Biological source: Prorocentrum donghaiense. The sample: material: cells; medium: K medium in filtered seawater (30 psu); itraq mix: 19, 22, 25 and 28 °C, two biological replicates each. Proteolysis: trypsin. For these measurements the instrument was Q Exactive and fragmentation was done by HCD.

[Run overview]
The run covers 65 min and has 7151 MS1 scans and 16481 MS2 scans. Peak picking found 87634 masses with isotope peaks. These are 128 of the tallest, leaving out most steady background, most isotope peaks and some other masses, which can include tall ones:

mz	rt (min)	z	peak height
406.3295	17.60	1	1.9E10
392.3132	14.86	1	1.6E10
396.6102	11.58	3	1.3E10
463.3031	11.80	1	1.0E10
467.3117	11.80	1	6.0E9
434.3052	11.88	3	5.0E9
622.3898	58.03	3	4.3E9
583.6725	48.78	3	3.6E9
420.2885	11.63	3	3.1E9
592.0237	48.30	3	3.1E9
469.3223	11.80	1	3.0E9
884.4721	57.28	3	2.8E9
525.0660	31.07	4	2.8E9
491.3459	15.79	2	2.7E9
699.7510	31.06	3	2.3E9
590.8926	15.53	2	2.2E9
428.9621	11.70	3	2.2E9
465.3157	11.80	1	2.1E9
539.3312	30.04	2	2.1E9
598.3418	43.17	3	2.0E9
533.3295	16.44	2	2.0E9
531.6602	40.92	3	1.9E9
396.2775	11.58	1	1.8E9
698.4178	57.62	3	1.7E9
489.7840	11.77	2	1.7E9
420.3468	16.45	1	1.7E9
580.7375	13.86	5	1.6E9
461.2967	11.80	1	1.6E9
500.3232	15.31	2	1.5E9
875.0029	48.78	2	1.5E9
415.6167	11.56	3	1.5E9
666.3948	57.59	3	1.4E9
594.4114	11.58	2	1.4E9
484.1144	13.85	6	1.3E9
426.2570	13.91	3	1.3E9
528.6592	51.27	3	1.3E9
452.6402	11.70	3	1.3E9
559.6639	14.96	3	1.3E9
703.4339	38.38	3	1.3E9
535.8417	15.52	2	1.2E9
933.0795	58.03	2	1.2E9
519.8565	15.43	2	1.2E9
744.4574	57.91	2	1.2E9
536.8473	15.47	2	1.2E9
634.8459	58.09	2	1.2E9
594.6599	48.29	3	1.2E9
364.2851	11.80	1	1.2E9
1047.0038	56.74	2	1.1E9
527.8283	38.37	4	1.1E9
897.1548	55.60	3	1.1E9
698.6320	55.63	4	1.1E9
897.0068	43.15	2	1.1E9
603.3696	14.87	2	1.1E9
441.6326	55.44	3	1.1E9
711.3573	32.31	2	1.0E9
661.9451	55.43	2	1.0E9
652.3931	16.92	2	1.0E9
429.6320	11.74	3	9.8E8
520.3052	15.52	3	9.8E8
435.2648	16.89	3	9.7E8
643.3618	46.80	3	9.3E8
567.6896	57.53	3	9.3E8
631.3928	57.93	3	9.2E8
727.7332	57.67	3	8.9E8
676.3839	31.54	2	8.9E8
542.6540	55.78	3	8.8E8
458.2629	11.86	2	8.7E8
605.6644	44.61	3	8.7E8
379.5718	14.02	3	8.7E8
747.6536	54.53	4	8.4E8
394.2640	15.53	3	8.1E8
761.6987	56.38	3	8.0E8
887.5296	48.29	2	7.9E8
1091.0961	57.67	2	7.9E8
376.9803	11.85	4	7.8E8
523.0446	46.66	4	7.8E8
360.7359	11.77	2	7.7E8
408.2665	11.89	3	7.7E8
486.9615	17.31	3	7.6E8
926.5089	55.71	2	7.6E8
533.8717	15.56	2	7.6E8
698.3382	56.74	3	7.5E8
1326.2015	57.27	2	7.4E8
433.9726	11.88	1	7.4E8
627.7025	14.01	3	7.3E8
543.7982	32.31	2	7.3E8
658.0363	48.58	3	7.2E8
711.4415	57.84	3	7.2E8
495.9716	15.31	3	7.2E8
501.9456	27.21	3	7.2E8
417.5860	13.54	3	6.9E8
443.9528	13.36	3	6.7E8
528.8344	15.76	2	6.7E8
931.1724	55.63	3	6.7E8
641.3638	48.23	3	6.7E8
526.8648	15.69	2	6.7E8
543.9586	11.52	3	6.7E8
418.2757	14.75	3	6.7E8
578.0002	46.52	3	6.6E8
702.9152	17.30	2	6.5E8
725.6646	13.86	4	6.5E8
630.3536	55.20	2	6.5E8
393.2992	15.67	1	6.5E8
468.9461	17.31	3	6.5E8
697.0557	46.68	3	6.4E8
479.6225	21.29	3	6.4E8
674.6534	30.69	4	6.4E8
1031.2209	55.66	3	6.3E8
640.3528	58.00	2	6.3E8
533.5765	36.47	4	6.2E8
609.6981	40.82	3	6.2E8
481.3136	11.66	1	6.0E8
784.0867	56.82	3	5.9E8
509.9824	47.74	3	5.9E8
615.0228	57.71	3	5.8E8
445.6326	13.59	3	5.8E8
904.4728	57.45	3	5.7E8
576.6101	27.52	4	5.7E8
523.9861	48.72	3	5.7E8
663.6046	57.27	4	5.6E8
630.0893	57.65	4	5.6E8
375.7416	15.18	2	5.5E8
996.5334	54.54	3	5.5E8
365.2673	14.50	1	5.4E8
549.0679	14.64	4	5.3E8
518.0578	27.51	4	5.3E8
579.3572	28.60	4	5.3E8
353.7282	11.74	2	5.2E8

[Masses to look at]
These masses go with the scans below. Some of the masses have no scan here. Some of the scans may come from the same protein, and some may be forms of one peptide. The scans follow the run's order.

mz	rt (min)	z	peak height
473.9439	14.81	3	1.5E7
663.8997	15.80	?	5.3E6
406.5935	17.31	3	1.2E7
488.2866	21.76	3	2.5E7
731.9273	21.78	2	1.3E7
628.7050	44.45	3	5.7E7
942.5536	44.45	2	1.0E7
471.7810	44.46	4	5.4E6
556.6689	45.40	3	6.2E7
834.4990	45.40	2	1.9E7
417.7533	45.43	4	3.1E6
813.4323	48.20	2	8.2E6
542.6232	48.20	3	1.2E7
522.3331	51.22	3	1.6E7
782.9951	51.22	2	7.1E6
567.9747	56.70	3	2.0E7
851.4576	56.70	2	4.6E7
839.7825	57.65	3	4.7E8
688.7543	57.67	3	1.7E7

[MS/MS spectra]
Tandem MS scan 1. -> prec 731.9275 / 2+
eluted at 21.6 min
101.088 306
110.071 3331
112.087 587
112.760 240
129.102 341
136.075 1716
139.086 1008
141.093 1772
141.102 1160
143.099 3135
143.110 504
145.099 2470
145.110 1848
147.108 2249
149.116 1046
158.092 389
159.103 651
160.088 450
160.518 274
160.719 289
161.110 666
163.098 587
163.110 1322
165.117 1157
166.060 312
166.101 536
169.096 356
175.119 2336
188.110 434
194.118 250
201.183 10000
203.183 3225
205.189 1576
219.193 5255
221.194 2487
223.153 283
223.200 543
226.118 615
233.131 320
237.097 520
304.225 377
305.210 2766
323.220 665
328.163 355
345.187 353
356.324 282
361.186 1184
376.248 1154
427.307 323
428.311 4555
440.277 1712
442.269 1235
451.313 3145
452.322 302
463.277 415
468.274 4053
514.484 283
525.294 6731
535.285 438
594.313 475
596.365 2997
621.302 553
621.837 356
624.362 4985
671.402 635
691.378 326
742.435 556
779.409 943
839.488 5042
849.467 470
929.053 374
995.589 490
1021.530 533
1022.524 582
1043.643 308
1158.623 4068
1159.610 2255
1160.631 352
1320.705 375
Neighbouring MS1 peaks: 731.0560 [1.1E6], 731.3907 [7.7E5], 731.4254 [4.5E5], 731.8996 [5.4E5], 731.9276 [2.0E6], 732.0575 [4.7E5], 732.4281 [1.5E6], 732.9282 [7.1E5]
Top hit: (itraq8)-YGVPAGYK(itraq8)
Certainty: 0.99
Peaks accounted for: {"b_2": 525.294, "y_5": 839.488, "b_3": 624.362, "b_1": 468.274, "y_1": 451.313, "a_3": 596.365, "tag ion": 305.210, "immonium Y": 136.075, "a_1": 440.277, "y_3": 671.402, "internal PAG": 226.118, "y_4": 742.435, "b_6": 849.467}

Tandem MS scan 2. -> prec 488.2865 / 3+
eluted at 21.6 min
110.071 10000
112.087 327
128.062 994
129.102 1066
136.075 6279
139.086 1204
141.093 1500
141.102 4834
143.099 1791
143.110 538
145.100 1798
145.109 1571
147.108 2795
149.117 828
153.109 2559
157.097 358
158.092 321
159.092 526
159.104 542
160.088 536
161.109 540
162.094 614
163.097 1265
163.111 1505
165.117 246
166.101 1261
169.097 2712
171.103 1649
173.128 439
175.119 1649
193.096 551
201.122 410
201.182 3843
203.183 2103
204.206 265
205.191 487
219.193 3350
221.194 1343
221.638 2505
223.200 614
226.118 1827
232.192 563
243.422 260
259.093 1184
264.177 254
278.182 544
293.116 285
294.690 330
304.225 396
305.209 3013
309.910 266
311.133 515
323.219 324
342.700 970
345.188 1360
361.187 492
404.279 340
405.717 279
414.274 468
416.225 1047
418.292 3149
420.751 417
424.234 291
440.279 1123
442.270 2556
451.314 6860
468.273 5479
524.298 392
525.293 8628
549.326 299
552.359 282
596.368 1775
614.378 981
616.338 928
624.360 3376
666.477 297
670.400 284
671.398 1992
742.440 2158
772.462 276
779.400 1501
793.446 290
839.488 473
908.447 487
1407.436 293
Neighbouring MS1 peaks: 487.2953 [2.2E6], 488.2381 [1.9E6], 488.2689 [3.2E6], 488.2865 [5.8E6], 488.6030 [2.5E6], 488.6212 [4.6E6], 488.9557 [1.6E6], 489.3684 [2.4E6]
The same neutral mass as scan 1, in a different charge state and at about the same time. Shared peaks include that scan's b_1, b_2, b_3, y_1, y_3, y_4 and y_5.
Top hit: (itraq8)-YGVPAGYK(itraq8)
Certainty: 0.99
Peaks accounted for: {"b_2": 525.293, "y_1": 451.314, "immonium Y": 136.075, "b_1": 468.273, "b_3": 624.360, "tag ion": 305.209, "y_4": 742.440, "y_3": 671.398, "internal PAG": 226.118, "a_3": 596.368, "a_1": 440.279, "y_2": 614.378, "y_5": 839.488}

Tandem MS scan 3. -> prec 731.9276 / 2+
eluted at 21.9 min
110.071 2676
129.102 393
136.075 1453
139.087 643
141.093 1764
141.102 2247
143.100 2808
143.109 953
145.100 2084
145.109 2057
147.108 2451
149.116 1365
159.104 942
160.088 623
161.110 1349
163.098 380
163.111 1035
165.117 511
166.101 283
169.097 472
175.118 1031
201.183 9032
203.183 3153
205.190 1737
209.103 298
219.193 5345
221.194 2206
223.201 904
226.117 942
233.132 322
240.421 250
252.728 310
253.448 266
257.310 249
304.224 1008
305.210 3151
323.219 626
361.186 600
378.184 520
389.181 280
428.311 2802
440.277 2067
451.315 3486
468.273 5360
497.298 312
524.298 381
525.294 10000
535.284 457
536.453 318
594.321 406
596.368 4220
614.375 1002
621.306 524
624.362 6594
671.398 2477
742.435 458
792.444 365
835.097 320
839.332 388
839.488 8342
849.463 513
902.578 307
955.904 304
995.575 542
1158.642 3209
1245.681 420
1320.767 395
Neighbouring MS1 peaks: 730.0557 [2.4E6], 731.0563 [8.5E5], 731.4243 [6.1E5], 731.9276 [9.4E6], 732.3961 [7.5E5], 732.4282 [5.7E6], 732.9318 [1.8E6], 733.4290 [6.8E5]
The same precursor as scan 1 and at about the same time. Shared peaks include scan 1's b_1, b_2, b_3, b_6, y_1, y_3, y_4 and y_5.
Top hit: (itraq8)-YGVPAGYK(itraq8)
Certainty: 0.99
Peaks accounted for: {"b_2": 525.294, "y_5": 839.488, "b_3": 624.362, "b_1": 468.273, "a_3": 596.368, "y_1": 451.315, "tag ion": 305.210, "y_3": 671.398, "internal PA-28": 141.102, "a_1": 440.277, "immonium Y": 136.075, "y_2": 614.375, "internal PAG": 226.117, "y_7": 995.575, "b_6": 849.463, "internal PA": 169.097, "y_4": 742.435, "b_5": 792.444, "a_2": 497.298, "internal PAGY": 389.181}

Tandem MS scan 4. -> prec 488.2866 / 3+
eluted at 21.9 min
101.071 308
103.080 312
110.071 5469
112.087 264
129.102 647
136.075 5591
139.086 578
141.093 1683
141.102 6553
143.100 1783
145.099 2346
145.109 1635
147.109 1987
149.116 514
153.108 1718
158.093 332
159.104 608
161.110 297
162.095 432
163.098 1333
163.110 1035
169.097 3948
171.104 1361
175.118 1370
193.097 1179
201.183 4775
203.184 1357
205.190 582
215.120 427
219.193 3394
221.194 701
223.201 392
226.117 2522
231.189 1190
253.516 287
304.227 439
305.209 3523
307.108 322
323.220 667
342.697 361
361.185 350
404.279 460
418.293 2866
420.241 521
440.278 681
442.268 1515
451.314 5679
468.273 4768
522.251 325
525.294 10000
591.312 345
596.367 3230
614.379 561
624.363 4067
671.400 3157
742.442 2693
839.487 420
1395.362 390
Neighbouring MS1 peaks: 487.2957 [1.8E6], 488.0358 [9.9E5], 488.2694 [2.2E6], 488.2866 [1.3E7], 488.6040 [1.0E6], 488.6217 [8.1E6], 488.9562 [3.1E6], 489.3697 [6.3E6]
Same precursor as scan 2 and at about the same time. Recurring here: that scan's b_1, b_2, b_3, y_1, y_2, y_3, y_4 and y_5.
Top hit: (itraq8)-YGVPAGYK(itraq8)
Certainty: 0.99
Peaks accounted for: {"b_2": 525.294, "y_1": 451.314, "immonium Y": 136.075, "b_1": 468.273, "b_3": 624.363, "tag ion": 305.209, "a_3": 596.367, "y_3": 671.400, "y_4": 742.442, "internal PAG": 226.117, "a_1": 440.278, "y_2": 614.379, "y_5": 839.487}

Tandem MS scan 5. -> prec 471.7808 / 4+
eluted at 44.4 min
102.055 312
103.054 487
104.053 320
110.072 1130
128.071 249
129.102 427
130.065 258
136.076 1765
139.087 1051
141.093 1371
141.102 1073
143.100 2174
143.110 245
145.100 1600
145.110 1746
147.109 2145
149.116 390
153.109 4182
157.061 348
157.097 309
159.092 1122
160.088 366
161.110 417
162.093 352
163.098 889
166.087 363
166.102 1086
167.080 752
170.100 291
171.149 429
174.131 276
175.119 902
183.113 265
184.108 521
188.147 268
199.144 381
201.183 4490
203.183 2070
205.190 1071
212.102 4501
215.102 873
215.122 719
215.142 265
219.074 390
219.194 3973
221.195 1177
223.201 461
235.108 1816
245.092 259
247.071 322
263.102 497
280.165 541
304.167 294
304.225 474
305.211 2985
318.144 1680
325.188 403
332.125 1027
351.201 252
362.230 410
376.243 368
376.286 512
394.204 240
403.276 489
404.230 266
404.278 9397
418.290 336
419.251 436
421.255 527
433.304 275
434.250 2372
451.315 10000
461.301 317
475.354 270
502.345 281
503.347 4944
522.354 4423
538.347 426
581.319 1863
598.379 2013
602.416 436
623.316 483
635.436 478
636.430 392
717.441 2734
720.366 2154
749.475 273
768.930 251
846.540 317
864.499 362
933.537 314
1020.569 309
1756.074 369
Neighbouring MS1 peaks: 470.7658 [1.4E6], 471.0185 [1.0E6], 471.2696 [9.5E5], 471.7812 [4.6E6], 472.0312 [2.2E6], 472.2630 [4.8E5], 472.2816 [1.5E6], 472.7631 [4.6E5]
Top hit: (itraq8)-VVVDFSSPNIAK(itraq8)
Certainty: 0.99
Peaks accounted for: {"y_1": 451.315, "b_1": 404.278, "b_2": 503.347, "y_2": 522.354, "tag ion": 305.211, "b_4": 717.441, "a_1": 376.286, "y_3": 635.436, "b_3": 602.416, "internal PNI": 325.188, "b_5": 864.499, "y_5": 846.540, "b_6-18": 933.537, "b_7-18": 1020.569, "y_1-18": 433.304, "y_4": 749.475, "a_2": 475.354}

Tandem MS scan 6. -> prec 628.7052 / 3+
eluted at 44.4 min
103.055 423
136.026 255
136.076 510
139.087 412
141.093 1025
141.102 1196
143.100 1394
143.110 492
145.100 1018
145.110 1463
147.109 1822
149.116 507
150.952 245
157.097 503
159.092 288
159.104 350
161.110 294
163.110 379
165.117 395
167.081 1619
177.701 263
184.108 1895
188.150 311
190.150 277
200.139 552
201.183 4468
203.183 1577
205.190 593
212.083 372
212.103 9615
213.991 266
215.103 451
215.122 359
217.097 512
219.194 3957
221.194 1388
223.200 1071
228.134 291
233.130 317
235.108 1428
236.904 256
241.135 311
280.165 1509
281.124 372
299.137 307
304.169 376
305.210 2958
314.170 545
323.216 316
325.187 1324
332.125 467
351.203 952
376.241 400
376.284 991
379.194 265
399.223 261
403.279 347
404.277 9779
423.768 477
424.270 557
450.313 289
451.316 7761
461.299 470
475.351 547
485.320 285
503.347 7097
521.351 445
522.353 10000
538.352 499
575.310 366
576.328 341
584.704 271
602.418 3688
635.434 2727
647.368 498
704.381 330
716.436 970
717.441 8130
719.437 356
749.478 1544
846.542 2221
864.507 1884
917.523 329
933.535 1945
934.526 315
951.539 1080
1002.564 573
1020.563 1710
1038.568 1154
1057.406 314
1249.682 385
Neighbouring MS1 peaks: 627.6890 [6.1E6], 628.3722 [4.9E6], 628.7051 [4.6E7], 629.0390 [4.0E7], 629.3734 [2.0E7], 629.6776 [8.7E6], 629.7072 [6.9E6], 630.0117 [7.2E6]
Same neutral mass as scan 5, in a different charge state and at about the same time. Shared peaks include scan 5's b_2, b_3, b_4, b_5, y_1, y_2, y_3 and y_4.
Top hit: (itraq8)-VVVDFSSPNIAK(itraq8)
Certainty: 0.99
Peaks accounted for: {"y_2": 522.353, "b_1": 404.277, "internal PN": 212.103, "b_4": 717.441, "y_1": 451.316, "b_2": 503.347, "b_3": 602.418, "tag ion": 305.210, "y_3": 635.434, "b_6-18": 933.535, "internal PN-28": 184.108, "b_5": 864.507, "b_7-18": 1020.563, "y_4": 749.478, "internal FS": 235.108, "internal PNI": 325.187, "b_7": 1038.568, "b_6": 951.539, "a_1": 376.284, "internal NI-28": 200.139, "a_2": 475.351, "internal VVD": 314.170, "internal FS-18": 217.097, "y_5^2": 423.768, "internal VD": 215.103, "internal NI": 228.134}

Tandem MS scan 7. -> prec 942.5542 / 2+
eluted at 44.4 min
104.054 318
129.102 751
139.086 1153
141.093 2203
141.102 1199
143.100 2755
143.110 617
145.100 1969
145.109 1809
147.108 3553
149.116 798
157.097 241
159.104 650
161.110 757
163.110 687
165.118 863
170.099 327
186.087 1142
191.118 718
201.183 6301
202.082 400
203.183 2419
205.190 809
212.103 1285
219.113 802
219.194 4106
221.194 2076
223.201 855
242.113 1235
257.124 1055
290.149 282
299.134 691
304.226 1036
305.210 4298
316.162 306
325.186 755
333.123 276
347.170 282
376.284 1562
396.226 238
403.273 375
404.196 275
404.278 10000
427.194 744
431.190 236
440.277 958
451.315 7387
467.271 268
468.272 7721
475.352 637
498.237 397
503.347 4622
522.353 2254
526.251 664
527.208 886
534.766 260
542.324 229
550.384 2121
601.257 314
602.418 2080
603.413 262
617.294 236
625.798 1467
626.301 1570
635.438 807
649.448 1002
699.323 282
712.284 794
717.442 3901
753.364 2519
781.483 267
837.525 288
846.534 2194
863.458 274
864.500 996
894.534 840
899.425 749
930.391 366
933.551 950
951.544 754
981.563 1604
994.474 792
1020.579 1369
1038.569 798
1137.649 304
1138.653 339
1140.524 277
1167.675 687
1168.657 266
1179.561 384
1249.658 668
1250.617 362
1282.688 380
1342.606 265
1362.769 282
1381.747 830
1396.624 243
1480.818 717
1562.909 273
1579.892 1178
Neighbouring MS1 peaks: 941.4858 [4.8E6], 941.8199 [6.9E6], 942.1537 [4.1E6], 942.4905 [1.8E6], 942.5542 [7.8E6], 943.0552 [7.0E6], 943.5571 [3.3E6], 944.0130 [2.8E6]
The same neutral mass as scan 6, at another charge and at about the same time. Recurring here: scan 6's b_3, b_4, b_5, b_6, b_7, y_1, y_2 and y_3.
Top hit: (itraq8)-VVVDFSSPNIAK(itraq8)
Certainty: 0.99
Peaks accounted for: {"b_1": 404.278, "y_1": 451.315, "b_2": 503.347, "tag ion": 305.210, "b_4": 717.442, "y_2": 522.353, "y_5": 846.534, "b_3": 602.418, "a_1": 376.284, "y_7": 1020.579, "b_5": 864.500, "y_6": 933.551, "y_10": 1381.747, "y_3": 635.438, "b_7": 1038.569, "internal PNI": 325.186, "b_6": 951.544, "y_11": 1480.818, "internal SPN": 299.134, "y_8": 1167.675, "b_9": 1249.658, "a_2": 475.352, "y_9": 1282.688, "b_10": 1362.769}

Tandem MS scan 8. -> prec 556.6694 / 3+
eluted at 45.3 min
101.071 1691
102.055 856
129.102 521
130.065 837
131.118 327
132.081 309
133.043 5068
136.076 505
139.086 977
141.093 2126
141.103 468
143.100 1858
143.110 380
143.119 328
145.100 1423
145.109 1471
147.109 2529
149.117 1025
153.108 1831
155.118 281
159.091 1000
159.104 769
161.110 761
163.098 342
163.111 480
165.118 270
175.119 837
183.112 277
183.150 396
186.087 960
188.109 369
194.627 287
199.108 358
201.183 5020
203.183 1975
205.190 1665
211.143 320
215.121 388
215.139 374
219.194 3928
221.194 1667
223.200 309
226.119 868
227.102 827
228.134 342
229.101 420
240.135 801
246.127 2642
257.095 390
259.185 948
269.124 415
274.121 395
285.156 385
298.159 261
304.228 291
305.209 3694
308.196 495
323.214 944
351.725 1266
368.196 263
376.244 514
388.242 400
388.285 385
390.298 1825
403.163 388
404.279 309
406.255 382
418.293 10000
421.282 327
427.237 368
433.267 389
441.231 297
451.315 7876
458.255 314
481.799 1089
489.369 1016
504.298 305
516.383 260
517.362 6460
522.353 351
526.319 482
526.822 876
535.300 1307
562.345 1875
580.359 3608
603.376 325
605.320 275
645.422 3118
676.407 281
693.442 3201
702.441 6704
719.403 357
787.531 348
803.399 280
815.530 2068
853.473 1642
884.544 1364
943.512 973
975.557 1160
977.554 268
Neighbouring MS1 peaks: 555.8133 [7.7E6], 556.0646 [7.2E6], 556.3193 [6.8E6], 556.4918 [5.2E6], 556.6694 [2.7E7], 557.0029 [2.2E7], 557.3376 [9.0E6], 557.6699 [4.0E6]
Top hit: (itraq8)-LVQGLC(cam)LEK(itraq8)
Certainty: 0.99
Peaks accounted for: {"b_1": 418.293, "y_1": 451.315, "b_4": 702.441, "b_2": 517.362, "immonium C(cam)": 133.043, "tag ion": 305.209, "y_2": 580.359, "y_3": 693.442, "b_3": 645.422, "internal LC(cam)-28": 246.127, "b_5": 815.530, "y_2-18": 562.345, "a_1": 390.298, "immonium Q": 101.071, "y_4": 853.473, "b_6": 975.557, "a_2": 489.369, "internal QG": 186.087, "immonium E": 102.055, "internal LC(cam)": 274.121, "internal C(cam)LE": 403.163, "internal VQG": 285.156, "y_4^2": 427.237, "a_5": 787.531, "internal VQ": 228.134, "y_3-17": 676.407}

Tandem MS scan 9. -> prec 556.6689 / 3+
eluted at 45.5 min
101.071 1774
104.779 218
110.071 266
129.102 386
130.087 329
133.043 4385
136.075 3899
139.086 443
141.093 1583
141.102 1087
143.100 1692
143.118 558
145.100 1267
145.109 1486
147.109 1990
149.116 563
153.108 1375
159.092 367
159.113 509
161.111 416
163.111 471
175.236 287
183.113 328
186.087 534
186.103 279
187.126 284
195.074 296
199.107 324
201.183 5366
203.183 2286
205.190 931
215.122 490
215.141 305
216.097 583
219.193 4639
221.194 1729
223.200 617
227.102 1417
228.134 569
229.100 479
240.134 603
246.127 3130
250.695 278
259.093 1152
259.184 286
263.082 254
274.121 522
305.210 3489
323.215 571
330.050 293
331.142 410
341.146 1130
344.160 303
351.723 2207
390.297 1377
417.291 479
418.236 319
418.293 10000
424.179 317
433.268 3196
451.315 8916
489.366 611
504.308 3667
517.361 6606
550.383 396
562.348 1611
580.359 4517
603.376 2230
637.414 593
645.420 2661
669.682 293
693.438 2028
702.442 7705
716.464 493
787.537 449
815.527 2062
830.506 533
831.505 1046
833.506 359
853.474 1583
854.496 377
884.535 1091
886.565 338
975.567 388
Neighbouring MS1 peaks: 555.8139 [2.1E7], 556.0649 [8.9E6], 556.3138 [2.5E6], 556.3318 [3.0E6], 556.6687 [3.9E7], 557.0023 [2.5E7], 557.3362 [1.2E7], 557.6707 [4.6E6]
The same precursor as scan 8 and at about the same time. Recurring here: that scan's b_3, b_4, b_5, b_6, y_1, y_2, y_3 and y_4.
Top hit: (itraq8)-LVQGLC(cam)LEK(itraq8)
Certainty: 0.99
Peaks accounted for: {"b_1": 418.293, "y_1": 451.315, "b_4": 702.442, "b_2": 517.361, "y_2": 580.359, "immonium C(cam)": 133.043, "tag ion": 305.210, "b_3": 645.420, "b_5": 815.527, "y_3": 693.438, "immonium Q": 101.071, "y_2-18": 562.348, "y_4": 853.474, "a_1": 390.297, "a_2": 489.366, "internal GLC(cam)": 331.142, "b_6": 975.567, "y_4-18^2": 418.236}

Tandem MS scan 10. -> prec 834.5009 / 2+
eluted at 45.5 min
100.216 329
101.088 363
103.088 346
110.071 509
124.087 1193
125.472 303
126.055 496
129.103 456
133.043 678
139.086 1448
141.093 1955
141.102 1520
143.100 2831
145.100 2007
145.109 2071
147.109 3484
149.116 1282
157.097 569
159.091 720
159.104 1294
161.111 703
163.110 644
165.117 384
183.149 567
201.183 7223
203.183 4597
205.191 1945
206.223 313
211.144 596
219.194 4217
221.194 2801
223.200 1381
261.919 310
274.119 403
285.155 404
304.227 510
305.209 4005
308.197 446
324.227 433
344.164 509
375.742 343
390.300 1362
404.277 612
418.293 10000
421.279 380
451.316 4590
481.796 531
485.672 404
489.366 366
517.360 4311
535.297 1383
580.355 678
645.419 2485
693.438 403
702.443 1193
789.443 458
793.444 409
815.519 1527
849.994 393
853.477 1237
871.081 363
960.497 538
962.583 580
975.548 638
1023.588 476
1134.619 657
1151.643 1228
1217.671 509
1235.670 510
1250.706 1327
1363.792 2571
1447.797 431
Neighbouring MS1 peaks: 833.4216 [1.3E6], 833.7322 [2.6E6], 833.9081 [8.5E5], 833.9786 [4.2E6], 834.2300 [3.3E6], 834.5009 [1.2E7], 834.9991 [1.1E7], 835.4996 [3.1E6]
The same neutral mass as scan 8, at another charge and at about the same time. Shared peaks include scan 8's b_3, b_4, b_5, b_6, y_1, y_2, y_3 and y_4.
Top hit: (itraq8)-LVQGLC(cam)LEK(itraq8)
Certainty: 0.99
Peaks accounted for: {"b_1": 418.293, "y_1": 451.316, "b_2": 517.360, "tag ion": 305.209, "b_3": 645.419, "b_5": 815.519, "a_1": 390.300, "y_8": 1250.706, "y_4": 853.477, "y_7": 1151.643, "b_4": 702.443, "immonium C(cam)": 133.043, "y_2": 580.355, "y_7-17": 1134.619, "b_6": 975.548, "b_8": 1217.671, "y_6": 1023.588, "internal VQG": 285.155, "y_3": 693.438, "a_2": 489.366}

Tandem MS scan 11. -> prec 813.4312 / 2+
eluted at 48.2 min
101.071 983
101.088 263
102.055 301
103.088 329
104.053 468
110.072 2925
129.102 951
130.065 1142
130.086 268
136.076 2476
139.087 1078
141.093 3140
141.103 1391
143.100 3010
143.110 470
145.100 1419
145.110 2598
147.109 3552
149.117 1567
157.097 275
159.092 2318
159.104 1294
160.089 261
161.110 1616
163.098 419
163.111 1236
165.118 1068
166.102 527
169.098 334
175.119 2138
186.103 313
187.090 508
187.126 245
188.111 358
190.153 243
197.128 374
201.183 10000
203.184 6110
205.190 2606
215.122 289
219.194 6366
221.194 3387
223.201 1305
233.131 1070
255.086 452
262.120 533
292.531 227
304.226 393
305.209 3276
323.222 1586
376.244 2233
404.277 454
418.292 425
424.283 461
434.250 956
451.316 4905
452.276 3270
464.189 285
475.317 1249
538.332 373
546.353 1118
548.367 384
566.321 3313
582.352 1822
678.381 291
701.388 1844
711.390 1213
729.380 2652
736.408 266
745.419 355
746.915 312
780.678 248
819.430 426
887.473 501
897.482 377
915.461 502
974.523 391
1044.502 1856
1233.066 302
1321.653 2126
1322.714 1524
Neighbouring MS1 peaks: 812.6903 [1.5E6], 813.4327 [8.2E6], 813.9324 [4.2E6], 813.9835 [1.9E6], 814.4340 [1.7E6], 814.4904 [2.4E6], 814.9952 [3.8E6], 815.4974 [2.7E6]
Top hit: (itraq8)-FNYWEMK(itraq8)
Certainty: 0.99
Peaks accounted for: {"y_1": 451.316, "b_2": 566.321, "tag ion": 305.209, "b_1": 452.276, "b_3": 729.380, "immonium Y": 136.076, "immonium W": 159.092, "b_5": 1044.502, "a_3": 701.388, "y_2": 582.352, "y_3": 711.390, "b_4": 915.461, "immonium M": 104.053, "a_1": 424.283, "y_4": 897.482, "a_2": 538.332, "immonium E": 102.055, "internal NYW": 464.189}

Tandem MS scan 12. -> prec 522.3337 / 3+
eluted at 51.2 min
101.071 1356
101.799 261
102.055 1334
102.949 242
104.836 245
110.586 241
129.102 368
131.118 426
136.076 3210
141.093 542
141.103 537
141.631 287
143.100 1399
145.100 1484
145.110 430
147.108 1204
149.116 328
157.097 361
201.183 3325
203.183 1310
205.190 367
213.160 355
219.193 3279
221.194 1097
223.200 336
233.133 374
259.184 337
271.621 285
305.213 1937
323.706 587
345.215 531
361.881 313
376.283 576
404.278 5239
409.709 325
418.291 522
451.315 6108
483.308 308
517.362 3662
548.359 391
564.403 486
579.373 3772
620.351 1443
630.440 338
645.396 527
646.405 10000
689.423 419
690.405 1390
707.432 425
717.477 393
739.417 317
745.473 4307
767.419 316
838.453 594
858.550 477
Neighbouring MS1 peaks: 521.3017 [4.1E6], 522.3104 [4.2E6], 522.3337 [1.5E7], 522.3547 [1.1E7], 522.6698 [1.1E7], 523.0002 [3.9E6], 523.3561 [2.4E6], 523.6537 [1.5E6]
Top hit: (itraq8)-VIEVLQGAK(itraq8)
Certainty: 0.99
Peaks accounted for: {"b_3": 646.405, "y_1": 451.315, "b_1": 404.278, "b_4": 745.473, "y_3": 579.373, "b_2": 517.362, "tag ion": 305.213, "y_4-17": 690.405, "immonium Q": 101.071, "immonium E": 102.055, "a_1": 376.283, "b_5": 858.550, "y_4": 707.432, "y_4-18": 689.423, "a_4": 717.477, "internal VL": 213.160}

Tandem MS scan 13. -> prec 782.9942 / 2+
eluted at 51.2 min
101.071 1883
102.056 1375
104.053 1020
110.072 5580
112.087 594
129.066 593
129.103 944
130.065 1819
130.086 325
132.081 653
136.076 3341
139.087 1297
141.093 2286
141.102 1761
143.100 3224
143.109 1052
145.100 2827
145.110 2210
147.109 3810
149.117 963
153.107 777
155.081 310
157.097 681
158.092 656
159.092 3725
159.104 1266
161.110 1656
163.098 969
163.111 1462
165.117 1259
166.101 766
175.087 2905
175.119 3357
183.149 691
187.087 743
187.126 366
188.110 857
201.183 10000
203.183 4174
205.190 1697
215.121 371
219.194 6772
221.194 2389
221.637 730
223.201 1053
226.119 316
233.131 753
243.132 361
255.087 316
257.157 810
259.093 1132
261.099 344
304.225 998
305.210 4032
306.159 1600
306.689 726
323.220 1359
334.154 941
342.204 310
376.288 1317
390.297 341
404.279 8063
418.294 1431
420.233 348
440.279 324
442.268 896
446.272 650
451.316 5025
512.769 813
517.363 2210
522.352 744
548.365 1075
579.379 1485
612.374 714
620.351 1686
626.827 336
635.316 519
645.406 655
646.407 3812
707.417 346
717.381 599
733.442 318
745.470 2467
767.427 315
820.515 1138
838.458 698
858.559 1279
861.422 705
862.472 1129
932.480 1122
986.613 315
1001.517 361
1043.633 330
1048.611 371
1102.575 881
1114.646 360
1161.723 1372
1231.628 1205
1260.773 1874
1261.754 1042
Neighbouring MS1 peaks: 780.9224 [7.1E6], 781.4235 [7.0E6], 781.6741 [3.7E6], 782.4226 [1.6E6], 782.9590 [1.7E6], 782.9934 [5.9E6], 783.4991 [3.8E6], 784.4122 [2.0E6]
The same neutral mass as scan 12, at another charge and at about the same time. Shared peaks include scan 12's b_1, b_2, b_3, b_4, b_5, y_1 and y_3.
Top hit: (itraq8)-VIEVLQGAK(itraq8)
Certainty: 0.99
Peaks accounted for: {"b_1": 404.279, "y_1": 451.316, "tag ion": 305.210, "b_3": 646.407, "b_4": 745.470, "b_2": 517.363, "immonium Q": 101.071, "y_3": 579.379, "immonium E": 102.056, "a_1": 376.288, "b_5": 858.559, "y_5": 820.515, "y_2": 522.352, "b_7": 1043.633, "b_6": 986.613}

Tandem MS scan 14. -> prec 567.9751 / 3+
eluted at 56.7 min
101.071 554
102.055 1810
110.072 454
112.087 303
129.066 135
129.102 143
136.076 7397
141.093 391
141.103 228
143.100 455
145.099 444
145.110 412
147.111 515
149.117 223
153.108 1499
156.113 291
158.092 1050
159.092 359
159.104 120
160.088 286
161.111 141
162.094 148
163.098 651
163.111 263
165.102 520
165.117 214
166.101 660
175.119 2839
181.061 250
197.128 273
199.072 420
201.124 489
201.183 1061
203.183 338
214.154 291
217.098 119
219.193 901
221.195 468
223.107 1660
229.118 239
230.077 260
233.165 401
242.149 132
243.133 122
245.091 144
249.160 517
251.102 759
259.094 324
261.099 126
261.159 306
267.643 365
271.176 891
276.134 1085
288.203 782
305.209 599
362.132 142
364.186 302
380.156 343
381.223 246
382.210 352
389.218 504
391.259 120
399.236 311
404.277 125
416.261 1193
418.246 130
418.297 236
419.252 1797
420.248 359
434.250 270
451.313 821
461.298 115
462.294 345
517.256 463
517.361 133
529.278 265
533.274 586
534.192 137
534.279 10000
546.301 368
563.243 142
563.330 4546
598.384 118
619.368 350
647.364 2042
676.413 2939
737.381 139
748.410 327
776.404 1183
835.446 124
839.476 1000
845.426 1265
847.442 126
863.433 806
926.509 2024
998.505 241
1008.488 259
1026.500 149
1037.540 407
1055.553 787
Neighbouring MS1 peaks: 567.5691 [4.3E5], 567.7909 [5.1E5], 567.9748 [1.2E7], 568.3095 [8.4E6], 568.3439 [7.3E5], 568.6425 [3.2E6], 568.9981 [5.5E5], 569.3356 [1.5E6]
Top hit: (itraq8)-NDLESYIFQIR
Certainty: 0.99
Peaks accounted for: {"b_2": 534.279, "immonium Y": 136.076, "y_4": 563.330, "y_5": 676.413, "y_1": 175.119, "b_3": 647.364, "y_7": 926.509, "immonium E": 102.055, "b_1": 419.252, "internal SY-28": 223.107, "b_5-18": 845.426, "y_3": 416.261, "b_4": 776.404, "internal FQ": 276.134, "y_1-17": 158.092, "y_6": 839.476, "y_2-17": 271.176, "b_5": 863.433, "y_8": 1055.553, "y_2": 288.203, "internal SY": 251.102, "immonium Q": 101.071, "internal IFQ": 389.218, "internal DL-28": 201.124, "b_2-17": 517.256, "y_8-18": 1037.540, "internal IF-28": 233.165, "y_4-17": 546.301, "y_6^2": 420.248, "a_3": 619.368, "a_4": 748.410, "y_3-17": 399.236, "internal IF": 261.159, "immonium R-17": 112.087, "internal SYI": 364.186, "internal QI-28": 214.154, "b_6-18": 1008.488, "a_6": 998.505, "internal DL": 229.118, "b_6": 1026.500, "internal QI": 242.149, "a_5": 835.446, "internal LE": 243.133, "a_1": 391.259}

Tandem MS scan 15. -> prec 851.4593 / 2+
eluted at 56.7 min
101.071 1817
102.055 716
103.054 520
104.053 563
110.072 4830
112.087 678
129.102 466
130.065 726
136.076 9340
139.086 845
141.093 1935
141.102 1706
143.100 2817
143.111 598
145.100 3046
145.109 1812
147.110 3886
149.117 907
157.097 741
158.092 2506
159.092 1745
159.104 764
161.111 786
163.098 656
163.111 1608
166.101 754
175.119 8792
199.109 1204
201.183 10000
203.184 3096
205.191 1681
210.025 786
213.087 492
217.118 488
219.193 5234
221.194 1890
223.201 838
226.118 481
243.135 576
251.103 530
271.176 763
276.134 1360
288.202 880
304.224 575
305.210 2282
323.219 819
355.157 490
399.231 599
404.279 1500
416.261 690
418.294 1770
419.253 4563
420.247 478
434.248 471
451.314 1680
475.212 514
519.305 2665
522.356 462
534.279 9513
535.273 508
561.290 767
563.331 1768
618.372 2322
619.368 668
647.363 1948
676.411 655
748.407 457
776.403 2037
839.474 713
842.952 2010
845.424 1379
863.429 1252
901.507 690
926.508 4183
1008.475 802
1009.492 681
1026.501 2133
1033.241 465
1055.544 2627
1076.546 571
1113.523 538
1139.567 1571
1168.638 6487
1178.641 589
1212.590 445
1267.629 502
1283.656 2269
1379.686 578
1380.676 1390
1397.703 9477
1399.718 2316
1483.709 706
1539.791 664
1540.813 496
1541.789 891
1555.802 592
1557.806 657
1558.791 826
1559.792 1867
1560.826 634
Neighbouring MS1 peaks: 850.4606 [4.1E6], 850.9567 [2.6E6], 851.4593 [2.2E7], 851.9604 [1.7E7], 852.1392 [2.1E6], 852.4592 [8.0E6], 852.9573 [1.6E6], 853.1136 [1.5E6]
The same neutral mass as scan 14, at another charge and at about the same time. Recurring here: that scan's y_2, y_3, y_4, y_5, y_6, y_6^2, y_7 and y_8.
Top hit: (itraq8)-NDLESYIFQIR
Certainty: 0.99
Peaks accounted for: {"b_2": 534.279, "b_9-17": 1397.703, "immonium Y": 136.076, "y_1": 175.119, "y_9": 1168.638, "b_1": 419.253, "y_7": 926.508, "y_8": 1055.544, "y_1-17": 158.092, "tag ion": 305.210, "y_10": 1283.656, "b_6": 1026.501, "b_4": 776.403, "precursor-17^2": 842.952, "b_3": 647.363, "immonium Q": 101.071, "y_4": 563.331, "b_7": 1139.567, "b_5-18": 845.424, "internal FQ": 276.134, "b_5": 863.429, "y_2": 288.202, "b_6-18": 1008.475, "y_2-17": 271.176, "immonium E": 102.055, "y_6": 839.474, "y_3": 416.261, "b_6-17": 1009.492, "immonium R-17": 112.087, "a_3": 619.368, "y_5": 676.411, "y_3-17": 399.231, "internal SY": 251.103, "y_6^2": 420.247, "a_4": 748.407}

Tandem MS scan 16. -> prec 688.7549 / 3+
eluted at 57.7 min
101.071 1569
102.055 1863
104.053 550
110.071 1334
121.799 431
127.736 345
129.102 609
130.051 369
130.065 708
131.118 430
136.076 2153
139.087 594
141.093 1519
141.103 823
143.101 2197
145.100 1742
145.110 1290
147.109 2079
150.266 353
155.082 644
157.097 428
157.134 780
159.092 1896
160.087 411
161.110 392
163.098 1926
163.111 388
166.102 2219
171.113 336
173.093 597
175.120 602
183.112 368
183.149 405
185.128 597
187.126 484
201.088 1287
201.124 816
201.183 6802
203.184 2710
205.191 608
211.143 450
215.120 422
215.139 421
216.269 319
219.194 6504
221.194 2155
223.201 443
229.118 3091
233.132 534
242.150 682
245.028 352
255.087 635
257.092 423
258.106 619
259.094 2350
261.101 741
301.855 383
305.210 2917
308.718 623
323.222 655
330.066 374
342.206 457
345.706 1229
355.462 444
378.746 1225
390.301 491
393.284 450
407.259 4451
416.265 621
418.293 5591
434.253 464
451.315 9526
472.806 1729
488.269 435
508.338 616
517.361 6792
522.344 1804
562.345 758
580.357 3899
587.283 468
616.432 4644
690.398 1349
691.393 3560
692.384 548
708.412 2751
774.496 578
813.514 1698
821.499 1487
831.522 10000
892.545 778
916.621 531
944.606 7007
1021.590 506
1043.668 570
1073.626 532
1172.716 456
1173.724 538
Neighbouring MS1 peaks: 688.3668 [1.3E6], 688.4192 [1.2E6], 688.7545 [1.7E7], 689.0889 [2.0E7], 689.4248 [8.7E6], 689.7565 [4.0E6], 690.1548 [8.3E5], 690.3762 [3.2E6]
Top hit: (itraq8)-LVVASGLVEALQEK(itraq8)
Certainty: 0.99
Peaks accounted for: {"b_6": 831.522, "y_1": 451.315, "b_7": 944.606, "b_2": 517.361, "b_1": 418.293, "b_3": 616.432, "y_2": 580.357, "y_3-17": 691.393, "internal VE": 229.118, "tag ion": 305.210, "y_3": 708.412, "immonium E": 102.055, "b_6-18": 813.514, "immonium Q": 101.071, "y_4": 821.499, "y_3-18": 690.398, "internal EA": 201.088, "y_3-18^2": 345.706, "internal VE-28": 201.124, "internal AL-28": 157.134, "y_5": 892.545, "y_2-18": 562.345, "internal LQ": 242.150, "internal QE": 258.106, "internal EA-28": 173.093, "internal AL": 185.128, "b_5": 774.496, "b_8": 1043.668, "b_9 isotope": 1173.724, "y_6": 1021.590, "a_1": 390.301, "b_9": 1172.716, "internal VA": 171.113}

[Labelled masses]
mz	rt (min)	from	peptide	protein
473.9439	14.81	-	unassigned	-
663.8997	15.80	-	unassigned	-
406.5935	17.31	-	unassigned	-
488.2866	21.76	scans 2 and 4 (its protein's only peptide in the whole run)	(itraq8)-YGVPAGYK(itraq8)	Large ribosomal subunit protein uL18 C-terminal eukaryotes domain-containing protein (A0ABN9UQ73) (rests on one peptide)
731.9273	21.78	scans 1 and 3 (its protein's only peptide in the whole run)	(itraq8)-YGVPAGYK(itraq8)	Large ribosomal subunit protein uL18 C-terminal eukaryotes domain-containing protein (A0ABN9UQ73) (rests on one peptide)
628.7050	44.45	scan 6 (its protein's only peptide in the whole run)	(itraq8)-VVVDFSSPNIAK(itraq8)	arginine--tRNA ligase (A0ABN9UCA8) (rests on one peptide)
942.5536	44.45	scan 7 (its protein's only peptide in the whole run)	(itraq8)-VVVDFSSPNIAK(itraq8)	arginine--tRNA ligase (A0ABN9UCA8) (rests on one peptide)
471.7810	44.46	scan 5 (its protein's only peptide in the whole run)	(itraq8)-VVVDFSSPNIAK(itraq8)	arginine--tRNA ligase (A0ABN9UCA8) (rests on one peptide)
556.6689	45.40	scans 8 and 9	(itraq8)-LVQGLC(cam)LEK(itraq8)	40S ribosomal protein S12 (A0ABN9SWL0)
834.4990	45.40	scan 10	(itraq8)-LVQGLC(cam)LEK(itraq8)	40S ribosomal protein S12 (A0ABN9SWL0)
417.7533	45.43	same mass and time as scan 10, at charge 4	(itraq8)-LVQGLC(cam)LEK(itraq8)	40S ribosomal protein S12 (A0ABN9SWL0)
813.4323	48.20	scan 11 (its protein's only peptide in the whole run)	(itraq8)-FNYWEMK(itraq8)	proline--tRNA ligase (A0ABN9U7X3) (rests on one peptide)
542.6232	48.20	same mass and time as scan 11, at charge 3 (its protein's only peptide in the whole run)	(itraq8)-FNYWEMK(itraq8)	proline--tRNA ligase (A0ABN9U7X3) (rests on one peptide)
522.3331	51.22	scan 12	(itraq8)-VIEVLQGAK(itraq8)	isoleucine--tRNA ligase (A0ABN9W8I5)
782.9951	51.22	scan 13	(itraq8)-VIEVLQGAK(itraq8)	isoleucine--tRNA ligase (A0ABN9W8I5)
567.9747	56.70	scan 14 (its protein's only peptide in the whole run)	(itraq8)-NDLESYIFQIR	Heat shock protein 70 (A0ABN9XKM0) (rests on one peptide)
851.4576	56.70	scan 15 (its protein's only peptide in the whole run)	(itraq8)-NDLESYIFQIR	Heat shock protein 70 (A0ABN9XKM0) (rests on one peptide)
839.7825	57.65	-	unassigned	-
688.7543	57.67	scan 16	(itraq8)-LVVASGLVEALQEK(itraq8)	isoleucine--tRNA ligase (A0ABN9W8I5)

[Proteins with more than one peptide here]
- Scans 12, 13 and 16: 2 peptides of isoleucine--tRNA ligase (PCOR1329_LOCUS63951, A0ABN9W8I5, Prorocentrum cordatum). These scans cover residues 210-223 and 324-332 of its 859 residues.